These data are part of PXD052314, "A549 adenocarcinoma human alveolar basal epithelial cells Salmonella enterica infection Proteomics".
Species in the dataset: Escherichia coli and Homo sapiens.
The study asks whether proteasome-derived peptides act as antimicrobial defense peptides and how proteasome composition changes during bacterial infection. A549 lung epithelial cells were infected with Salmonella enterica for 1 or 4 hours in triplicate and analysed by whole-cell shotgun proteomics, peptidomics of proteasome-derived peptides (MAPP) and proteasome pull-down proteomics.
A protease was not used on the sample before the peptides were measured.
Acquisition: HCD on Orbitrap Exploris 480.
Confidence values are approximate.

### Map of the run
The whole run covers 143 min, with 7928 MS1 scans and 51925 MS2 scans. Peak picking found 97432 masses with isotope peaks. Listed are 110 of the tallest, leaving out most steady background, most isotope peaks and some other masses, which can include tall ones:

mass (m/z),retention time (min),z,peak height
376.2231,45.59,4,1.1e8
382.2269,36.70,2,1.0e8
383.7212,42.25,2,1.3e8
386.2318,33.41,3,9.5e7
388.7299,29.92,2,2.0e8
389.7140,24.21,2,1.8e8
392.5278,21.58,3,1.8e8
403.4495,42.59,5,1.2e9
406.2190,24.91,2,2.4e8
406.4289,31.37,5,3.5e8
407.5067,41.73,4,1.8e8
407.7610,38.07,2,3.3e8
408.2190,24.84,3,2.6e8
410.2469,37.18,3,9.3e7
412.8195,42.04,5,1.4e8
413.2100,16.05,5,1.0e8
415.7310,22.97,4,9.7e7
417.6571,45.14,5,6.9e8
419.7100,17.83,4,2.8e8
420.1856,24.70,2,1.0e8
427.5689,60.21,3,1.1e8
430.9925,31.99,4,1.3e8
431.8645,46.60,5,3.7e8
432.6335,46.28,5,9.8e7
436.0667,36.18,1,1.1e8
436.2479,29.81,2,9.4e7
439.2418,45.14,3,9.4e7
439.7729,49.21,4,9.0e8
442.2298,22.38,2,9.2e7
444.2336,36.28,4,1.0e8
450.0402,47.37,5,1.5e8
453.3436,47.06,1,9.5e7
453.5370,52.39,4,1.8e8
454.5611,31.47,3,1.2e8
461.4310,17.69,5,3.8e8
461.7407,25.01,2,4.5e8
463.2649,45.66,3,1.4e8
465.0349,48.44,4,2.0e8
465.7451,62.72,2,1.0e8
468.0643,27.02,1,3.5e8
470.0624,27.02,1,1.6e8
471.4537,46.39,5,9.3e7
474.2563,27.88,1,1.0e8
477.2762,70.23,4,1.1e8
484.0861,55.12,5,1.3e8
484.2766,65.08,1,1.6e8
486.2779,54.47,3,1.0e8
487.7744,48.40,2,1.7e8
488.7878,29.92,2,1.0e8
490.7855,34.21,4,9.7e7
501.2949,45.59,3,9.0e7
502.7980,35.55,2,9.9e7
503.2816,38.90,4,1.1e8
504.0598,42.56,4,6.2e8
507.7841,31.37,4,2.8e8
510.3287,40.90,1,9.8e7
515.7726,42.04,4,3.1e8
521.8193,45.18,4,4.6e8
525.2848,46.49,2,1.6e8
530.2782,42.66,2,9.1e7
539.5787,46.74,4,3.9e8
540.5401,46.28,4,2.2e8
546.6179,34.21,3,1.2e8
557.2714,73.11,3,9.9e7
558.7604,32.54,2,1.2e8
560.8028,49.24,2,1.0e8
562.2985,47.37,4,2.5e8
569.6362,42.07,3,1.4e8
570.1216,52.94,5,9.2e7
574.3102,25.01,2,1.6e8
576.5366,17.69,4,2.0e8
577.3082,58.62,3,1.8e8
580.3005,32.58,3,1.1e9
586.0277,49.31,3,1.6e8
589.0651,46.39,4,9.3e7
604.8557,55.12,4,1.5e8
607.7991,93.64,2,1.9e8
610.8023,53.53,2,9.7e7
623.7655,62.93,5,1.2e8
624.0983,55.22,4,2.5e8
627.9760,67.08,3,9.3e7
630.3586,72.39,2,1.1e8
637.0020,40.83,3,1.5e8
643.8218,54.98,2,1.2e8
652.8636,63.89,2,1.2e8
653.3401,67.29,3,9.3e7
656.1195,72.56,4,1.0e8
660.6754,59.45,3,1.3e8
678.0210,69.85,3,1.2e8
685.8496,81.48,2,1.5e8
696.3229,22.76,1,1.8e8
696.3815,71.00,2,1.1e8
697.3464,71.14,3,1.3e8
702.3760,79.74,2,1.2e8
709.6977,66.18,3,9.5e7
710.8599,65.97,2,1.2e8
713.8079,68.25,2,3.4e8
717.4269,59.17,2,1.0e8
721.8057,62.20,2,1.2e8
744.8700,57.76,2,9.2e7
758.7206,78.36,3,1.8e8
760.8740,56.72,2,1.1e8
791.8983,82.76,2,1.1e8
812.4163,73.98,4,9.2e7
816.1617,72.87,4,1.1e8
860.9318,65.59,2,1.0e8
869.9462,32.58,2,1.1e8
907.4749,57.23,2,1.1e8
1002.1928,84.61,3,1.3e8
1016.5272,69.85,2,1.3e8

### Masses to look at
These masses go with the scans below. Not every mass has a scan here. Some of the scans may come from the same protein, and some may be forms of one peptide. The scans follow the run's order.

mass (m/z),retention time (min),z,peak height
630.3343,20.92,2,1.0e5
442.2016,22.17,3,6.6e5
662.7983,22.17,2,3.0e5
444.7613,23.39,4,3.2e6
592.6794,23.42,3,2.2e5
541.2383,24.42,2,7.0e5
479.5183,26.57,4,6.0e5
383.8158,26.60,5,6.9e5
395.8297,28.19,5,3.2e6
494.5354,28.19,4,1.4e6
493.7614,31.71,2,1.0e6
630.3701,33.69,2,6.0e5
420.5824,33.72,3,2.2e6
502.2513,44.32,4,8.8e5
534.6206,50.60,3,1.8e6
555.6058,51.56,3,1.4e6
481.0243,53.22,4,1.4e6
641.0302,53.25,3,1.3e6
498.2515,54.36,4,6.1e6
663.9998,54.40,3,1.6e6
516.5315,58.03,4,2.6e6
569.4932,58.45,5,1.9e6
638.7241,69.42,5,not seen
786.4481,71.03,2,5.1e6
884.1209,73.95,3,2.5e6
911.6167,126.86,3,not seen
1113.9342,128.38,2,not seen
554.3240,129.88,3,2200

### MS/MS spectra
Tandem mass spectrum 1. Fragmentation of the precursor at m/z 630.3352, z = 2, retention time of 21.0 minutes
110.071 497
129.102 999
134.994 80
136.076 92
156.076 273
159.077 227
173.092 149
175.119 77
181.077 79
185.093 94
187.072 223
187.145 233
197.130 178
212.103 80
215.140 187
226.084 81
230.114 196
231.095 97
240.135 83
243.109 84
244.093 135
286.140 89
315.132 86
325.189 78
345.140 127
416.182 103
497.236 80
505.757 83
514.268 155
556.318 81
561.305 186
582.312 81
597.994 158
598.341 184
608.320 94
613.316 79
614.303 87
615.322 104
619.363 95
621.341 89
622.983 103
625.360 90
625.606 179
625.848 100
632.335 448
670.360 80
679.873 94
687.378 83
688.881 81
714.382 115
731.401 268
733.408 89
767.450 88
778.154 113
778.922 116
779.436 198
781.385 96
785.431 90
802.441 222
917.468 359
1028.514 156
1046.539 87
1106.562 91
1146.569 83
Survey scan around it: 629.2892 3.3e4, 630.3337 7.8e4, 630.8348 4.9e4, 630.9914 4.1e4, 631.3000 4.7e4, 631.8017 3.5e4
Interpretation: LTQDAVAKANQT
Assignment confidence: confident, 99%
Not ruled out: none
Source protein: RNA transcription, translation and transport factor protein (RTRAF, Q9Y224)
What each peak is: 632.335 [y6] | 917.468 [y9] | 731.401 [y7] | 187.145 [a2] | 802.441 [y8] | 230.114 [y2-H2O] | 215.140 [b2] | 561.305 [y5] | 197.130 [b2-H2O] | 1028.514 [y10-NH3] | 514.268 [y10-H2O^2] | 345.140 [y3-NH3] | 714.382 [y7-NH3] | 416.182 [y4-NH3] | 231.095 [y2-NH3] | 286.140 [int. DAV] | 315.132 [int. QDA] | 1146.569 [y11] | 325.189 [b3-H2O]

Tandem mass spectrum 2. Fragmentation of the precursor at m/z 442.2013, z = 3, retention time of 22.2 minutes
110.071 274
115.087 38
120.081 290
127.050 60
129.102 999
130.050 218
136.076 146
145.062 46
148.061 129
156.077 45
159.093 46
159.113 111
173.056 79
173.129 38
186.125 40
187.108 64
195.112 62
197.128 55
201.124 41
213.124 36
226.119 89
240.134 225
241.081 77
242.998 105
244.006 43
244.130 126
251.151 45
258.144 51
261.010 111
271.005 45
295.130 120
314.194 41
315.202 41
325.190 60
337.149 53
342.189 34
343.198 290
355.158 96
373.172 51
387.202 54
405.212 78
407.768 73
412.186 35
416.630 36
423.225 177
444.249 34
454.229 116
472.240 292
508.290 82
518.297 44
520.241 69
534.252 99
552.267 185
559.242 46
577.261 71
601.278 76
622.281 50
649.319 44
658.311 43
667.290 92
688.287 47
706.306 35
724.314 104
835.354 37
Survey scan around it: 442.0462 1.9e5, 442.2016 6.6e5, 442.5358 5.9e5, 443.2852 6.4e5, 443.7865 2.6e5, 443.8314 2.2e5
Interpretation: KDVEEGDEKFE
Assignment confidence: confident, 99%
Not ruled out: none
Source protein: Ribosome maturation protein SBDS (SBDS, Q9Y3A5)
What each peak is: 472.240 [b4] | 343.198 [b3] | 120.081 [imm(F)] | 240.134 [int. EK-H2O] | 130.050 [y1-H2O] | 552.267 [y4] | 423.225 [y3] | 148.061 [y1] | 244.130 [b2] | 295.130 [y2] | 454.229 [b4-H2O] | 724.314 [y6] | 534.252 [y4-H2O] | 667.290 [y5] | 226.119 [b2-H2O] | 173.056 [int. GD] | 405.212 [y3-H2O] | 601.278 [b5] | 520.241 [int. DEKF] | 325.190 [b3-H2O] | 258.144 [int. EK] | 373.172 [int. DEK] | 145.062 [int. GD-CO] | 658.311 [b6] | 315.202 [a3] | 835.354 [y7-H2O] | 706.306 [y6-H2O] | 444.249 [a4]

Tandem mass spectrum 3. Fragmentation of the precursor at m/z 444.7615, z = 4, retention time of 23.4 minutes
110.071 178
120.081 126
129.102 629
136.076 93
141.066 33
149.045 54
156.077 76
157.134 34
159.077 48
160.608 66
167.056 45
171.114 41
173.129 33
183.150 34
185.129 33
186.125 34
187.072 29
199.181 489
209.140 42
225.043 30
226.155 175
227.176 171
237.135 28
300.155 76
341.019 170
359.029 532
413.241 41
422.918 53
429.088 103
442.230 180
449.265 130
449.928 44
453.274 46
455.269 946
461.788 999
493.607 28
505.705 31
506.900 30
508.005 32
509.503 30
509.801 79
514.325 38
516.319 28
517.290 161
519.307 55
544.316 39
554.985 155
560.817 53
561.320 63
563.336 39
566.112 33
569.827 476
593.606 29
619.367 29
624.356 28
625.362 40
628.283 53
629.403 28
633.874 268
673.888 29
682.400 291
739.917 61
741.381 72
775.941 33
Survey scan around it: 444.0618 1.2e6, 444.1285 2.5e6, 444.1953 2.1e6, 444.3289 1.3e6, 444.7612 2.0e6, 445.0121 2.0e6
Interpretation: IIADPKTDHRLGKVGR
Assignment confidence: confident, 99%
Not ruled out: none
Source protein: RNA transcription, translation and transport factor protein (RTRAF, Q9Y224)
What each peak is: 461.788 [y8^2] | 455.269 [y12^3] | 199.181 [a2] | 569.827 [y10^2] | 682.400 [y12^2] | 633.874 [y11^2] | 442.230 [int. DPKT] | 110.071 [imm(H)] | 226.155 [int. PK] | 227.176 [b2] | 517.290 [y14^3] | 554.985 [y15^3] | 300.155 [int. IAD] | 561.320 [y10-H2O^2+i] | 739.917 [y13^2] | 519.307 [y9^2] | 422.918 [y11^3] | 560.817 [y10-H2O^2] | 159.077 [int. AD-CO] | 453.274 [y8-NH3^2] | 171.114 [int. LG] | 413.241 [b4] | 625.362 [y11-NH3^2] | 157.134 [int. IA-CO] | 186.125 [int. GK] | 185.129 [int. IA] | 187.072 [int. AD] | 673.888 [y12-NH3^2] | 493.607 [y13^3]

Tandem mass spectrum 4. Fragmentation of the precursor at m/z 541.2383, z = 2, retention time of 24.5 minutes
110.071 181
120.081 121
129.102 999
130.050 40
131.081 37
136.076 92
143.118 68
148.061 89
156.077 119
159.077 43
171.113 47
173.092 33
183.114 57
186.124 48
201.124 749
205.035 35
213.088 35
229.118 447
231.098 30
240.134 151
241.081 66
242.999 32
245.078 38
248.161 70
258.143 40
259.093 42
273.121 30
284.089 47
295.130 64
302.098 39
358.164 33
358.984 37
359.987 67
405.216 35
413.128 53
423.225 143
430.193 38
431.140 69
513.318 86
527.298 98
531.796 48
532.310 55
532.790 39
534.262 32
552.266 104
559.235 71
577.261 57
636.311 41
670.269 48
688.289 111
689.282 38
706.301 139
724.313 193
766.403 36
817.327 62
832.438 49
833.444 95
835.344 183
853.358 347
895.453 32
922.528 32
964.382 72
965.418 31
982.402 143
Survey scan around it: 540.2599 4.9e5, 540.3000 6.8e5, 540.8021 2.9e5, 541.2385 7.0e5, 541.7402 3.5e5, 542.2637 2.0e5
Against scan 2, the neutral mass is about 243.12 Da lighter. The peaks in common include that scan's y1, y2, y3, y4 and y6. Moved by the same mass: that scan's b4 to 229.118 (b2 here), b5 to 358.164 (b3 here).
Interpretation: VEEGDEKFE
Assignment confidence: confident, 99%
Not ruled out: none
Source protein: Ribosome maturation protein SBDS (SBDS, Q9Y3A5)
What each peak is: 201.124 [a2] | 229.118 [b2] | 853.358 [y7] | 724.313 [y6] | 835.344 [y7-H2O] | 240.134 [int. EK-H2O] | 423.225 [y3] | 982.402 [y8] | 706.301 [y6-H2O] | 120.081 [imm(F)] | 552.266 [y4] | 148.061 [y1] | 964.382 [y8-H2O] | 431.140 [int. EEGD] | 241.081 [int. EE-H2O] | 295.130 [y2] | 284.089 [int. EGD-H2O] | 259.093 [int. EE] | 130.050 [y1-H2O] | 258.143 [int. EK] | 302.098 [int. EGD] | 430.193 [int. GDEK] | 245.078 [int. DE] | 405.216 [y3-H2O] | 358.164 [b3] | 534.262 [y4-H2O] | 231.098 [int. EE-CO]

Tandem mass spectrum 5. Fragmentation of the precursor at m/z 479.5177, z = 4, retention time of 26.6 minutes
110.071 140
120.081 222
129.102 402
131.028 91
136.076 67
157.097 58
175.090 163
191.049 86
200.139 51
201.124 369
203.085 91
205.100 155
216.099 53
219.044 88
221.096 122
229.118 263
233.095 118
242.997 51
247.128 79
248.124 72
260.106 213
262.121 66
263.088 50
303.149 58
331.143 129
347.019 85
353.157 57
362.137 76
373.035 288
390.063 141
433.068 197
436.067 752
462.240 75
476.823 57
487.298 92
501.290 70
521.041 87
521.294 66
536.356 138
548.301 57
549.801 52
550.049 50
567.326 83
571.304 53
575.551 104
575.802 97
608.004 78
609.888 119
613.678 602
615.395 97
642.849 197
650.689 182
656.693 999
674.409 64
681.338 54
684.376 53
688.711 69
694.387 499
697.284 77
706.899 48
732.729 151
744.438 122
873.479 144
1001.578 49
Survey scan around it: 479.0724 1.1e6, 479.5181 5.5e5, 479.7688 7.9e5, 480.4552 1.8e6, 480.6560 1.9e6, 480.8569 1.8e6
Interpretation: SQHSQEFINRLKKAKT
Assignment confidence: probable, 90%
Not ruled out: none
Source protein: tRNA methyltransferase 10 homolog C (TRMT10C, Q7L0Y3)
What each peak is: 120.081 [imm(F)] | 110.071 [imm(H)] | 536.356 [y9^2] | 609.888 [y10^2] | 567.326 [y14^3] | 697.284 [b6] | 674.409 [y11^2] | 353.157 [b3] | 216.099 [b2]

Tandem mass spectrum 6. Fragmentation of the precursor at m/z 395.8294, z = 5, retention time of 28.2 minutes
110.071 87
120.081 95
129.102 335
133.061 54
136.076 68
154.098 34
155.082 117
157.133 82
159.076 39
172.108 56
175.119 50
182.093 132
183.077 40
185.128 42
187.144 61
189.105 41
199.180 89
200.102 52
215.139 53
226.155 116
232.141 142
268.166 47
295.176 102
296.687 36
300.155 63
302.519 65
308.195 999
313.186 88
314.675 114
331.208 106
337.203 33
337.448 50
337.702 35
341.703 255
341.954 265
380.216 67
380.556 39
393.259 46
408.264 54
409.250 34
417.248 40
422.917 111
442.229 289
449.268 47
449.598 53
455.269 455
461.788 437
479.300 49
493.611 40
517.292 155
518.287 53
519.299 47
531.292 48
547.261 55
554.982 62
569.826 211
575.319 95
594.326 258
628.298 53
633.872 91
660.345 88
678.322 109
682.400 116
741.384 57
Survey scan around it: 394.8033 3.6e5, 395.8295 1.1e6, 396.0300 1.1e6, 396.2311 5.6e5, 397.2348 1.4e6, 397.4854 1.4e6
Against scan 3, the neutral mass is about 199.09 Da heavier. Shared peaks include that scan's y10^2, y11^2, y11^3, y12^2, y12^3, y13^3, y14^3 and y15^3.
Interpretation: QAIIADPKTDHRLGKVGR
Assignment confidence: confident, 99%
Not ruled out: none
Source protein: RNA transcription, translation and transport factor protein (RTRAF, Q9Y224)
What each peak is: 308.195 [y8^3] | 455.269 [y12^3] | 461.788 [y8^2] | 442.229 [int. DPKT] | 594.326 [b6-H2O] | 569.826 [y10^2] | 517.292 [y14^3] | 232.141 [y2] | 182.093 [b2-H2O] | 226.155 [int. PK] | 682.400 [y12^2] | 422.917 [y11^3] | 331.208 [y3] | 295.176 [b3-H2O] | 633.872 [y11^2] | 313.186 [b3] | 110.071 [imm(H)] | 157.133 [int. AI-CO] | 380.216 [y10^3] | 300.155 [int. IAD] | 554.982 [y15^3] | 172.108 [a2] | 408.264 [b4-H2O] | 200.102 [b2] | 175.119 [y1] | 479.300 [b5-H2O] | 519.299 [y9^2] | 393.259 [y7^2] | 185.128 [int. AI] | 493.611 [y13^3] | 183.077 [b2-NH3] | 409.250 [b4-NH3]

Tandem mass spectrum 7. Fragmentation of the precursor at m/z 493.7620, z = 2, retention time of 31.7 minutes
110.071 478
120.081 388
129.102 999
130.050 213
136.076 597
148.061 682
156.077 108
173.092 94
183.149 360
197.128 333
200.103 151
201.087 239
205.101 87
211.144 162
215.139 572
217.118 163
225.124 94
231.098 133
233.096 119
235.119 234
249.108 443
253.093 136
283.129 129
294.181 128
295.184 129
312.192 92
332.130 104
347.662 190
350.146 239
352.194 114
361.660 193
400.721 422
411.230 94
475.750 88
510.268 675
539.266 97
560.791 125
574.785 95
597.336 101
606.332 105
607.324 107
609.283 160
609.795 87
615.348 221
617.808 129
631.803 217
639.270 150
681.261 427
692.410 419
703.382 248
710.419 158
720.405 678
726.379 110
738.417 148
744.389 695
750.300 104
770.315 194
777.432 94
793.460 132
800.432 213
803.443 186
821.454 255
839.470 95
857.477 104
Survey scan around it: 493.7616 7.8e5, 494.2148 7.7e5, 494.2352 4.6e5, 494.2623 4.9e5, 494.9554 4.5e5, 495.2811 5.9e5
Interpretation: ELERPLTE
Assignment confidence: confident, 99%
Not ruled out: none
Source protein: STE20-like serine/threonine-protein kinase (SLK, Q9H2G2)
What each peak is: 744.389 [y6] | 148.061 [y1] | 720.405 [b6-H2O] | 510.268 [b4-H2O] | 215.139 [a2] | 249.108 [y2] | 821.454 [b7-H2O] | 615.348 [y5] | 130.050 [y1-H2O] | 710.419 [a6] | 738.417 [b6] | 231.098 [y2-H2O] | 294.181 [int. PLT-H2O] | 726.379 [y6-H2O] | 607.324 [b5-H2O] | 857.477 [y7] | 597.336 [y5-H2O] | 839.470 [b7] | 411.230 [b7-H2O^2] | 225.124 [b2-H2O] | 312.192 [int. PLT]

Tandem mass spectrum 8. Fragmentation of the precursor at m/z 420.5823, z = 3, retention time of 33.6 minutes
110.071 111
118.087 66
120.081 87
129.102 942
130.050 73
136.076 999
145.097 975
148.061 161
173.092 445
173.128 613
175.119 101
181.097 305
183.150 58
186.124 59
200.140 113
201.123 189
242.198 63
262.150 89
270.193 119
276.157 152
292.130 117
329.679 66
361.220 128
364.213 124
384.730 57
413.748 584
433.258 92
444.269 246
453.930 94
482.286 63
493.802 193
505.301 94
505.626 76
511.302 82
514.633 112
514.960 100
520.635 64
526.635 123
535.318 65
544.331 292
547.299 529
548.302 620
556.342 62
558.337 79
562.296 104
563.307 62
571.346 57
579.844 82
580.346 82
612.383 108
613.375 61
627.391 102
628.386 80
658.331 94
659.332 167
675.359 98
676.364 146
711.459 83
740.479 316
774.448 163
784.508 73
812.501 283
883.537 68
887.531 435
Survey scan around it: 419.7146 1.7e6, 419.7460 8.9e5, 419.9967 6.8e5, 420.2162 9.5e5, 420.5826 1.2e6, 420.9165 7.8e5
Interpretation: TATVLARSIAKE
Assignment confidence: confident, 99%
Not ruled out: none
Source protein: 60 kDa heat shock protein, mitochondrial (HSPD1, P10809)
What each peak is: 145.097 [a2] | 173.092 [b2] | 887.531 [y8] | 544.331 [y10^2] | 444.269 [y8^2] | 493.802 [y9^2] | 774.448 [y7] | 148.061 [y1] | 276.157 [y2] | 580.346 [y11^2+i] | 579.844 [y11^2] | 130.050 [y1-H2O] | 535.318 [y10-H2O^2]

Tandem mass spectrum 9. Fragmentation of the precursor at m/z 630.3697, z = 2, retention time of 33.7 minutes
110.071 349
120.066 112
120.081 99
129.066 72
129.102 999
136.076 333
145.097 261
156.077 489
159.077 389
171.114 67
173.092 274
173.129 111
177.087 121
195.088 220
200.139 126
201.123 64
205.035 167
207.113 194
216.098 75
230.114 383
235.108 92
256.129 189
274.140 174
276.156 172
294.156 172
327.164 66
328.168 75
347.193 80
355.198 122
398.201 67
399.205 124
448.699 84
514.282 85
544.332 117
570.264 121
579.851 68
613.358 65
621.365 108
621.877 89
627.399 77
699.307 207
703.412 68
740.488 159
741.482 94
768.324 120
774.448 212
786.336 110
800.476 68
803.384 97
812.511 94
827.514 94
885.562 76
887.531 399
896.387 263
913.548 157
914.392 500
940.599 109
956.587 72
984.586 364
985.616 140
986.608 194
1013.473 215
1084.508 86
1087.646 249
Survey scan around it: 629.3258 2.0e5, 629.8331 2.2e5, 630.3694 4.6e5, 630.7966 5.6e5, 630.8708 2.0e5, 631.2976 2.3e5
Same neutral mass as scan 8, in a different charge state and at about the same time. The peaks in common include scan 8's b2, y2, y7, y8, y10^2 and y11^2.
Interpretation: TATVLARSIAKE
Assignment confidence: confident, 99%
Not ruled out: none
Source protein: 60 kDa heat shock protein, mitochondrial (HSPD1, P10809)
What each peak is: 887.531 [y8] | 984.586 [b10] | 173.092 [b2] | 145.097 [a2] | 1087.646 [y10] | 774.448 [y7] | 986.608 [y9] | 256.129 [b3-H2O] | 274.140 [b3] | 276.156 [y2] | 913.548 [b9] | 355.198 [b4-H2O] | 544.332 [y10^2] | 621.365 [precursor-H2O^2] | 347.193 [y3] | 956.587 [a10] | 703.412 [y6] | 579.851 [y11^2]

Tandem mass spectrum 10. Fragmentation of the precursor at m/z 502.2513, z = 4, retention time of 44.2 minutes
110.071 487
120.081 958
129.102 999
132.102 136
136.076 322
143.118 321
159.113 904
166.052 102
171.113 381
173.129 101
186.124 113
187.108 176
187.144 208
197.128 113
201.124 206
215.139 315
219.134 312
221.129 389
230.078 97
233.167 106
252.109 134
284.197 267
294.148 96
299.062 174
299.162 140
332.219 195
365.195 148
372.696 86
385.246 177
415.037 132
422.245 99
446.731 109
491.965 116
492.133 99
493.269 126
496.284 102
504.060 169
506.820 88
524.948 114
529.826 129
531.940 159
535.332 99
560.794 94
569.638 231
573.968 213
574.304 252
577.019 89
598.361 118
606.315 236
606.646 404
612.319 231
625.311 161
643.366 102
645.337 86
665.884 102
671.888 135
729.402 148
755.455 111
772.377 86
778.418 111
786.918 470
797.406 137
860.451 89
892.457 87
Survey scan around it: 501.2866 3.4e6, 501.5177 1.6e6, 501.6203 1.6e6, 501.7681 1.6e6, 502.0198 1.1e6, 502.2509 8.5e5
Interpretation: LNHPYFNDLDNQIKKM[+15.9949]
Assignment confidence: confident, 99%
Not ruled out: none
Source protein: Cyclin-dependent kinase 1 (CDK1, P06493)
What each peak is: 120.081 [imm(F)] | 110.071 [imm(H)] | 136.076 [imm(Y)] | 625.311 [b5] | 365.195 [b3] | 446.731 [y7^2] | 166.052 [y1] | 535.332 [y4] | 422.245 [y3] | 294.148 [y2] | 560.794 [y9^2] | 892.457 [y7] | 772.377 [b6]

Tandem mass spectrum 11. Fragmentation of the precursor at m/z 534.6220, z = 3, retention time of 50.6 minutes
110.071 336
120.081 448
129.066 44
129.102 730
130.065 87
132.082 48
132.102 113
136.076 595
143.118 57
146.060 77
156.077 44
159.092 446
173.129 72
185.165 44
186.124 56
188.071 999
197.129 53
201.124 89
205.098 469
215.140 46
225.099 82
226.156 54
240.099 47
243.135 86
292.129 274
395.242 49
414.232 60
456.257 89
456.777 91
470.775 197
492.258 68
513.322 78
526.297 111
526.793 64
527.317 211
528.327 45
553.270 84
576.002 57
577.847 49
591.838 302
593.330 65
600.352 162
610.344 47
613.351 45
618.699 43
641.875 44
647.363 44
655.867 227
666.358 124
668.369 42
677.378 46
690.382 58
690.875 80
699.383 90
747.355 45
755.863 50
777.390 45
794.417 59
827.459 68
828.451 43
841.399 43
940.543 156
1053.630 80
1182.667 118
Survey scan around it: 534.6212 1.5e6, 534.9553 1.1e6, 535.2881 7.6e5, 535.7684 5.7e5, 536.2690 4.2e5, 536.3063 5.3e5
Interpretation: MGPKGRTVIIEQSW
Assignment confidence: probable, 90%
Not ruled out: none
Source protein: 60 kDa heat shock protein, mitochondrial (HSPD1, P10809)
What each peak is: 205.098 [y1] | 159.092 [imm(W)] | 591.838 [b11^2] | 292.129 [y2] | 655.867 [b12^2] | 527.317 [b10^2] | 470.775 [b9^2] | 940.543 [b9] | 1182.667 [b11] | 699.383 [b13^2] | 690.875 [b13-NH3^2] | 1053.630 [b10] | 827.459 [b8] | 414.232 [b8^2] | 690.382 [b13-H2O^2]

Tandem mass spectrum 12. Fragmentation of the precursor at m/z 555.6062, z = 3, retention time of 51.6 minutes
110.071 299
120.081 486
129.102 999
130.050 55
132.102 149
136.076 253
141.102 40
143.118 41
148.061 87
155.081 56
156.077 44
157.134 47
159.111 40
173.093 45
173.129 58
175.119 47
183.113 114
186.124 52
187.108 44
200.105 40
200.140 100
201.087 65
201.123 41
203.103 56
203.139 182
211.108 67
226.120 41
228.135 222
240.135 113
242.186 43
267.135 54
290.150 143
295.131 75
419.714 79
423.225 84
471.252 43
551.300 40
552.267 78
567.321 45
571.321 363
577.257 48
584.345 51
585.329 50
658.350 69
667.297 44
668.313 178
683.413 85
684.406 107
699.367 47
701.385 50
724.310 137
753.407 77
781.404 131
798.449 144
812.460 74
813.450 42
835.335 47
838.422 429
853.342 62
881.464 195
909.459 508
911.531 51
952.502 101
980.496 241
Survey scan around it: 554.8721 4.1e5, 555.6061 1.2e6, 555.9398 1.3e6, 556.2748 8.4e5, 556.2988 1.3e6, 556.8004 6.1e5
Relative to scan 2, this peptide measures about 340.21 Da heavier. Recurring here: scan 2's y1, y2, y3, y4, y5 and y6. Moved by the same mass: scan 2's b2 to 584.345 (b5 here), b3 to 683.413 (b6 here), b4 to 812.460 (b7 here).
Interpretation: LNLKDVEEGDEKFE
Assignment confidence: confident, 99%
Not ruled out: none
Source protein: Ribosome maturation protein SBDS (SBDS, Q9Y3A5)
What each peak is: 120.081 [imm(F)] | 980.496 [b9-H2O] | 228.135 [b2] | 724.310 [y6] | 200.140 [a2] | 148.061 [y1] | 683.413 [b6] | 423.225 [y3] | 552.267 [y4] | 295.131 [y2] | 812.460 [b7] | 211.108 [b2-NH3] | 130.050 [y1-H2O] | 584.345 [b5] | 567.321 [b5-NH3] | 667.297 [y5] | 471.252 [b8^2]

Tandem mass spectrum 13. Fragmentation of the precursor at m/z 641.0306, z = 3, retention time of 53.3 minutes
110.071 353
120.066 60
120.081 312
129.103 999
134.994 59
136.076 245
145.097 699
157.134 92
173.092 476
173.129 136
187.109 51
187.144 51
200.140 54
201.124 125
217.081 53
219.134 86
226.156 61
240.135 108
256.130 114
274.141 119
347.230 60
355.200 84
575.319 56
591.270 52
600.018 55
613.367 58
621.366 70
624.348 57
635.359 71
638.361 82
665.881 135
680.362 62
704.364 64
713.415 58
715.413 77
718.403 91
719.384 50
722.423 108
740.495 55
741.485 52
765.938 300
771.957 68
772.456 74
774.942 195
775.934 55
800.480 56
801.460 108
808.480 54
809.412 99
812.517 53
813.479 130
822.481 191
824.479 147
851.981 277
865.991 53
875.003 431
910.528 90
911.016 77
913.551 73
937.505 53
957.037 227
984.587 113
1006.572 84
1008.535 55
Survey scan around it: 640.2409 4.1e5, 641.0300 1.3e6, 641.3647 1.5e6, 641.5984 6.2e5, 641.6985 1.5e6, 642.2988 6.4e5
Compared with scan 8, the neutral mass is about 661.34 Da heavier. Shared peaks include scan 8's b2. Shifted by that mass, divided by the ion's charge: scan 8's y1 to 809.412 (y7 here), y2 to 937.505 (y8 here), y8^2 to 774.942 (y14^2 here), y9^2 to 824.479 (y15^2 here), y10^2 to 875.003 (y16^2 here).
Interpretation: TATVLARSIAKEGFEKIS
Assignment confidence: confident, 99%
Not ruled out: none
Source protein: 60 kDa heat shock protein, mitochondrial (HSPD1, P10809)
What each peak is: 145.097 [a2] | 173.092 [b2] | 875.003 [y16^2] | 120.081 [imm(F)] | 765.938 [y14-H2O^2] | 851.981 [b16^2] | 774.942 [y14^2] | 824.479 [y15^2] | 201.124 [y2-H2O] | 274.141 [b3] | 256.130 [b3-H2O] | 984.587 [b10] | 809.412 [y7] | 718.403 [y13^2] | 910.528 [y17^2] | 219.134 [y2] | 355.200 [b4-H2O] | 913.551 [b9] | 635.359 [precursor-NH3^3] | 621.366 [b12^2] | 680.362 [y6] | 347.230 [y3] | 1008.535 [y9] | 200.140 [int. AK] | 865.991 [y16-H2O^2] | 937.505 [y8]

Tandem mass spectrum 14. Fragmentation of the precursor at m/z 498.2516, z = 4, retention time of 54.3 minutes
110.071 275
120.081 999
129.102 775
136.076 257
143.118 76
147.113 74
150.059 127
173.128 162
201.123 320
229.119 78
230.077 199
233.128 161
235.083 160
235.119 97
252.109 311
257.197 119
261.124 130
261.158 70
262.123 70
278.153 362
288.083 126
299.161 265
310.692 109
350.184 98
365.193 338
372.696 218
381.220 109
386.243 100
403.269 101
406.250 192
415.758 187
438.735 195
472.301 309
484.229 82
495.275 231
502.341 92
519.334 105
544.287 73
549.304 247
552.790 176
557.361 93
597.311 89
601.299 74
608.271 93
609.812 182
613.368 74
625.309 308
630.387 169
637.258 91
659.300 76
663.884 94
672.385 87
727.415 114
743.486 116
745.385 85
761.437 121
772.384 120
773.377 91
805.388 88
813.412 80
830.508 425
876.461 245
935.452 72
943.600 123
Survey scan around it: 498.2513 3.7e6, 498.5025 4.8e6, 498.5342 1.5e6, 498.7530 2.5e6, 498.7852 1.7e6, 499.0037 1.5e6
Relative to scan 10, this peptide measures about 16.00 Da lighter. Recurring here: scan 10's b3, b5 and b6. Shifted by that mass: that scan's y1 to 150.059, y2 to 278.153, y3 to 406.250, y4 to 519.334, y7 to 876.461.
Interpretation: LNHPYFNDLDNQIKKM
Assignment confidence: confident, 99%
Not ruled out: none
Source protein: Cyclin-dependent kinase 1 (CDK1, P06493)
What each peak is: 120.081 [imm(F)] | 278.153 [y2] | 365.193 [b3] | 201.123 [int. DL-CO] | 252.109 [int. NH] | 625.309 [b5] | 110.071 [imm(H)] | 136.076 [imm(Y)] | 876.461 [y7] | 495.275 [y8^2] | 230.077 [int. ND] | 438.735 [y7^2] | 406.250 [y3] | 609.812 [y10^2] | 552.790 [y9^2] | 261.124 [y2-NH3] | 150.059 [y1] | 761.437 [y6] | 772.384 [b6] | 257.197 [int. KK] | 381.220 [y6^2] | 519.334 [y4] | 235.119 [int. HP] | 597.311 [a5] | 813.412 [y13^2] | 229.119 [int. DL] | 601.299 [y10-NH3^2]
Likely interfering peptide: GSKIYVDDGLISLQVKQK (4+, m/z 498.53): 147.113 [y1] | 386.243 [b4] | 403.269 [y3] | 549.304 [b5] | 830.508 [y7] | 935.452 [b9] | 943.600 [y8]

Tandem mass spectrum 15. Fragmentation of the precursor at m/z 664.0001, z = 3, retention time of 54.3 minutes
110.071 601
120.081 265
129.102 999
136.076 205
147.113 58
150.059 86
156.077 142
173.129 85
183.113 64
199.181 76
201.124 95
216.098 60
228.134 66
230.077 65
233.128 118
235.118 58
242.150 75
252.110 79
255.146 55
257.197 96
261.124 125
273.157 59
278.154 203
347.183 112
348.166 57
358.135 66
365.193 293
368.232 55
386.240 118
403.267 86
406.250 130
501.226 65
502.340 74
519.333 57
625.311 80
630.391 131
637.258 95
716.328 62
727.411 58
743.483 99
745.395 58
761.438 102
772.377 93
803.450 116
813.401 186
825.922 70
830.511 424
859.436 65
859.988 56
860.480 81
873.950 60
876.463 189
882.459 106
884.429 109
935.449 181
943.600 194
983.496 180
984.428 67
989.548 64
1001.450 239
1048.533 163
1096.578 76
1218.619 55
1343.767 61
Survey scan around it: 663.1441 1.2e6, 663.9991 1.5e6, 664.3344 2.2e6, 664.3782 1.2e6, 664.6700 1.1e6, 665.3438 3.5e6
Same neutral mass as scan 14, at another charge and at about the same time. Shared peaks include that scan's b6, y1, y2, y3, y4, y6, y7 and y13^2.
Interpretation: LNHPYFNDLDNQIKKM
Assignment confidence: confident, 99%
Not ruled out: none
Source protein: Cyclin-dependent kinase 1 (CDK1, P06493)
What each peak is: 110.071 [imm(H)] | 365.193 [b3] | 120.081 [imm(F)] | 1001.450 [b8] | 136.076 [imm(Y)] | 278.154 [y2] | 876.463 [y7] | 813.401 [y13^2] | 406.250 [y3] | 261.124 [y2-NH3] | 347.183 [b3-H2O] | 761.438 [y6] | 257.197 [int. KK] | 637.258 [int. PYFND] | 772.377 [b6] | 150.059 [y1] | 625.311 [b5] | 252.110 [int. NH] | 242.150 [int. QI] | 984.428 [b8-NH3] | 228.134 [b2] | 358.135 [int. DNQ] | 230.077 [int. ND] | 501.226 [b8^2] | 859.436 [y7-NH3] | 989.548 [y8] | 235.118 [int. HP] | 348.166 [b3-NH3] | 519.333 [y4] | 1218.619 [y10]
Likely interfering peptide: GSKIYVDDGLISLQVKQK (3+, m/z 664.38): 147.113 [y1] | 273.157 [b3] | 386.240 [b4] | 403.267 [y3] | 630.391 [y5] | 743.483 [y6] | 830.511 [y7] | 935.449 [b9] | 943.600 [y8] | 1048.533 [b10]

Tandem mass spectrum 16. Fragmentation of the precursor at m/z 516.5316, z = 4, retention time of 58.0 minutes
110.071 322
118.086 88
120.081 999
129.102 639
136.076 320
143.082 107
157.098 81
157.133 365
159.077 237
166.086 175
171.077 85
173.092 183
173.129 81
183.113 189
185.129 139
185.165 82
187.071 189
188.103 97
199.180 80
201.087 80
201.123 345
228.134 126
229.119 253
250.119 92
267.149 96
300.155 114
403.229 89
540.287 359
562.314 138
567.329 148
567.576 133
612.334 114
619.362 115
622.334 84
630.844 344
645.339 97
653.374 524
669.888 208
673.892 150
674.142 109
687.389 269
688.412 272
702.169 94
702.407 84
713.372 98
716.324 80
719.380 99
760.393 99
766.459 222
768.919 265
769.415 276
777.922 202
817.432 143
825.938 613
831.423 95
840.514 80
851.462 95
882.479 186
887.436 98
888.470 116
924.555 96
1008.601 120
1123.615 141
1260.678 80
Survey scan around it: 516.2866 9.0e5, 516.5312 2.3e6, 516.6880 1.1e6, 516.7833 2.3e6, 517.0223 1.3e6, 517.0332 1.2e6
Interpretation: LDALNYLHDNKIIHRDL
Assignment confidence: confident, 99%
Not ruled out: none
Source protein: STE20-like serine/threonine-protein kinase (SLK, Q9H2G2)
What each peak is: 825.938 [y13^2] | 653.374 [y5] | 157.133 [int. AL-CO] | 540.287 [y4] | 201.123 [a2] | 630.844 [y10^2] | 110.071 [imm(H)] | 136.076 [imm(Y)] | 769.415 [y12^2+i] | 687.389 [y11^2] | 768.919 [y12^2] | 229.119 [b2] | 159.077 [int. DA-CO] | 766.459 [y6] | 187.071 [int. DA] | 882.479 [y14^2] | 817.432 [y13-NH3^2] | 1123.615 [y9] | 185.129 [int. AL] | 562.314 [y9^2] | 228.134 [int. LN] | 1008.601 [y8] | 300.155 [b3] | 612.334 [y15^3] | 403.229 [y3] | 622.334 [y10-NH3^2] | 1260.678 [y10]

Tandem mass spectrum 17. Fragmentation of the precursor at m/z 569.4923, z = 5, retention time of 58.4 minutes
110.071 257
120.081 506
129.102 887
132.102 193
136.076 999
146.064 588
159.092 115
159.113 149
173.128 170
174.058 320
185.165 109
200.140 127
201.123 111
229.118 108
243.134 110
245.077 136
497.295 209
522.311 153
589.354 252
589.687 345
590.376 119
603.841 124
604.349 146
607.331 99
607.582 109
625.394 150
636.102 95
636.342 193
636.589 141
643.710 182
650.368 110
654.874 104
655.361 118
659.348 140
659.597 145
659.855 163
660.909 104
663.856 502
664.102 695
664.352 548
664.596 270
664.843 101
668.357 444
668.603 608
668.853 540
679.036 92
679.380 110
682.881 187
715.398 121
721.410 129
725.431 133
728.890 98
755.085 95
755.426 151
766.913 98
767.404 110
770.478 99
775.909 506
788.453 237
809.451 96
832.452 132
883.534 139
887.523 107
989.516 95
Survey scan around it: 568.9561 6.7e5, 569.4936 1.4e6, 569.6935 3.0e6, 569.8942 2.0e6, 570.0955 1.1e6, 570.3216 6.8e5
Interpretation: [+42.0106]-MEDYTKIEKIGEGTYGVVYKGRHK
Assignment confidence: confident, 99%
Not ruled out: none
Source protein: Cyclin-dependent kinase 1 (CDK1, P06493)
What each peak is: 136.076 [imm(Y)] | 129.102 [y1-H2O] | 146.064 [a1] | 775.909 [y14^2] | 174.058 [b1] | 110.071 [imm(H)] | 788.453 [y6] | 497.295 [y4] | 682.881 [y12^2] | 522.311 [y9^2] | 755.426 [y20^3+i] | 625.394 [y5] | 832.452 [y15^2] | 721.410 [y19^3] | 603.841 [y10^2] | 767.404 [y14-NH3^2] | 887.523 [y7] | 809.451 [y21^3] | 755.085 [y20^3]

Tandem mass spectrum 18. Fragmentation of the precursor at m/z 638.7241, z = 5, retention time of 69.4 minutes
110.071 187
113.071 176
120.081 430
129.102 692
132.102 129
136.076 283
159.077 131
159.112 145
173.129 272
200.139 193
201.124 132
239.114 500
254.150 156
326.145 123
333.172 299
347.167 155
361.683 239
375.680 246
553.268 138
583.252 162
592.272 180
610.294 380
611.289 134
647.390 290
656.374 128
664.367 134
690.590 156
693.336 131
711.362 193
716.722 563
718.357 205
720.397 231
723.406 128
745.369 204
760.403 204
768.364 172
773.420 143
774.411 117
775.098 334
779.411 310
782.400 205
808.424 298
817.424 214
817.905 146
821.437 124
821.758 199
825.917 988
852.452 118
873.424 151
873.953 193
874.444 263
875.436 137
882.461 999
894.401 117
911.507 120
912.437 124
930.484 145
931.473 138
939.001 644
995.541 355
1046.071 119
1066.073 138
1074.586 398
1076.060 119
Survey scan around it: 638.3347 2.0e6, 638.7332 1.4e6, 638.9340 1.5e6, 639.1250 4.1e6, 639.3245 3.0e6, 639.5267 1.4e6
Interpretation: no confident match

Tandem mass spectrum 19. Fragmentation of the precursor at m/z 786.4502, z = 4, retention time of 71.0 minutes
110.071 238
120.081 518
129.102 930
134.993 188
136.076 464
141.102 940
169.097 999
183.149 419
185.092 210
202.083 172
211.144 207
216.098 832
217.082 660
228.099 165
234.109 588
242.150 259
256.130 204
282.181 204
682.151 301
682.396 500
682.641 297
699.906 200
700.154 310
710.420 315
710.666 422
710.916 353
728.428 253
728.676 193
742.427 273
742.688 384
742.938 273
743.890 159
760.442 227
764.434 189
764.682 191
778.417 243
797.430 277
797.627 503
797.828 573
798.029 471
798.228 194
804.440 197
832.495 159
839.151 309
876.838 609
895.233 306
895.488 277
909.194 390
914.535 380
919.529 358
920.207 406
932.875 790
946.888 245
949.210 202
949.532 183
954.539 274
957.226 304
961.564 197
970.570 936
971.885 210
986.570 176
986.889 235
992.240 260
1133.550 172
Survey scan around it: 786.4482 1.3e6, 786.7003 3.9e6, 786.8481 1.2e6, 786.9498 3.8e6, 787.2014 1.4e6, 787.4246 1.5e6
Interpretation: unassigned

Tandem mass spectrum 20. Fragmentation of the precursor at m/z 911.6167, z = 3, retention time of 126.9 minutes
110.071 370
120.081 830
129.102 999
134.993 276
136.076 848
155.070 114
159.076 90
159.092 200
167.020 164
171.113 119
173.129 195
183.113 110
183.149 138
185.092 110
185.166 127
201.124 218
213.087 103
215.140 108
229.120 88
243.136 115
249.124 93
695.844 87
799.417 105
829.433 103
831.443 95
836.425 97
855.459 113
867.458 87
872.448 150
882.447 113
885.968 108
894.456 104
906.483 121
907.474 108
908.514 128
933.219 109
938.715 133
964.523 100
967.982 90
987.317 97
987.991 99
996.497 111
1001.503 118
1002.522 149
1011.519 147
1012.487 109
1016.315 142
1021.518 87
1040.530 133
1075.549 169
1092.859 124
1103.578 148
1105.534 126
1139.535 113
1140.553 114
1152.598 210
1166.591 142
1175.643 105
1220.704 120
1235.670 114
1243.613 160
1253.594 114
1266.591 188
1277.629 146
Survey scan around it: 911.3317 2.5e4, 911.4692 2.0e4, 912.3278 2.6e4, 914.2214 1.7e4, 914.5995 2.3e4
Interpretation: unknown

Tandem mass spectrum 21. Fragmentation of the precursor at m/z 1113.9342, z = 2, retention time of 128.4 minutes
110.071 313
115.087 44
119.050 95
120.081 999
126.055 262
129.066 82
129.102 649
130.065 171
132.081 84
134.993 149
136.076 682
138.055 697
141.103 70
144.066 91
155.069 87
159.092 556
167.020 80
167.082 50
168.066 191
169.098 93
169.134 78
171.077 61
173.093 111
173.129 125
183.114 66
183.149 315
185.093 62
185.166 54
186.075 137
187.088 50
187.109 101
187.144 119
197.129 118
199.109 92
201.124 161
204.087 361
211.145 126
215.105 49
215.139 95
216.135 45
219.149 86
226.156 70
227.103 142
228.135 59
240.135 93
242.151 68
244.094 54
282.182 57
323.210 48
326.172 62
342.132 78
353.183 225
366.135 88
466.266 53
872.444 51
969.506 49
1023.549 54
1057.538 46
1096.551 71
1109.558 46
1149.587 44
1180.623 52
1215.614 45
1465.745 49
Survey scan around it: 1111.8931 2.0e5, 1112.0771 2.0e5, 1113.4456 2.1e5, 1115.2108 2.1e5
Interpretation: no confident match

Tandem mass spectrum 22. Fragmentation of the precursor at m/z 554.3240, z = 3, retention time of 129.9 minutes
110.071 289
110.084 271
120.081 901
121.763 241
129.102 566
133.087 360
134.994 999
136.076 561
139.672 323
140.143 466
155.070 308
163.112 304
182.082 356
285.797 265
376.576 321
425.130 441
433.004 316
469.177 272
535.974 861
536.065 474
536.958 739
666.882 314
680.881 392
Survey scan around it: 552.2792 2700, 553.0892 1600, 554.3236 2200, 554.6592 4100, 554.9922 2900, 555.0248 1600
Interpretation: no peptide assigned

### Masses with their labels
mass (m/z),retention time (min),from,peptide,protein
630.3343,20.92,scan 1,LTQDAVAKANQT,RTRAF
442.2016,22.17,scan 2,KDVEEGDEKFE,SBDS
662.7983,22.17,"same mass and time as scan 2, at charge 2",KDVEEGDEKFE,SBDS
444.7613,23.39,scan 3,IIADPKTDHRLGKVGR,RTRAF
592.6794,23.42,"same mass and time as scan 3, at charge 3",IIADPKTDHRLGKVGR,RTRAF
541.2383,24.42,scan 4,VEEGDEKFE,SBDS
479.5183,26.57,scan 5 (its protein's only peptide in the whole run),SQHSQEFINRLKKAKT,TRMT10C (rests on one peptide)
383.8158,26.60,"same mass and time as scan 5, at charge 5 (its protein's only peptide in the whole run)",SQHSQEFINRLKKAKT,TRMT10C (rests on one peptide)
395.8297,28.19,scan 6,QAIIADPKTDHRLGKVGR,RTRAF
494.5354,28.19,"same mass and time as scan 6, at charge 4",QAIIADPKTDHRLGKVGR,RTRAF
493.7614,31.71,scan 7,ELERPLTE,SLK
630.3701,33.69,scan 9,TATVLARSIAKE,HSPD1
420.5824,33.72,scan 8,TATVLARSIAKE,HSPD1
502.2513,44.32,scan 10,LNHPYFNDLDNQIKKM[+15.9949],CDK1
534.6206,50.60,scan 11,MGPKGRTVIIEQSW,HSPD1
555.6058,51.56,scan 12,LNLKDVEEGDEKFE,SBDS
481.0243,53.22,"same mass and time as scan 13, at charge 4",TATVLARSIAKEGFEKIS,HSPD1
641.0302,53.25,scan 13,TATVLARSIAKEGFEKIS,HSPD1
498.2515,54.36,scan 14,LNHPYFNDLDNQIKKM,CDK1
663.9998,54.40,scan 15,LNHPYFNDLDNQIKKM,CDK1
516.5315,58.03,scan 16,LDALNYLHDNKIIHRDL,SLK
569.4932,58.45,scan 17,[+42.0106]-MEDYTKIEKIGEGTYGVVYKGRHK,CDK1
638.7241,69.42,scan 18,unknown,-
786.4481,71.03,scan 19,unknown,-
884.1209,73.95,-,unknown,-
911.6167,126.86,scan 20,unknown,-
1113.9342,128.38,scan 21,unknown,-
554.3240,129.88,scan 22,unknown,-

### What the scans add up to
- Scans 1, 3 and 6: 3 peptides of RNA transcription, translation and transport factor protein (RTRAF, Q9Y224). These scans cover residues 164-175 and 227-244 of its 244 residues.
- Scans 2, 4 and 12: 3 peptides of Ribosome maturation protein SBDS (SBDS, Q9Y3A5). These scans cover residues 237-250 of its 250 residues.
- Scans 7 and 16: 2 peptides of STE20-like serine/threonine-protein kinase (SLK, Q9H2G2). These scans cover residues 122-129 and 140-156 of its 1235 residues.
- Scans 8, 9, 11 and 13: 3 peptides of 60 kDa heat shock protein, mitochondrial (HSPD1, P10809). These scans cover residues 55-68 and 115-132 of its 573 residues.
- Scans 10, 14, 15 and 17: 2 peptides of Cyclin-dependent kinase 1 (CDK1, P06493). These scans cover residues 1-24 and 282-297 of its 297 residues.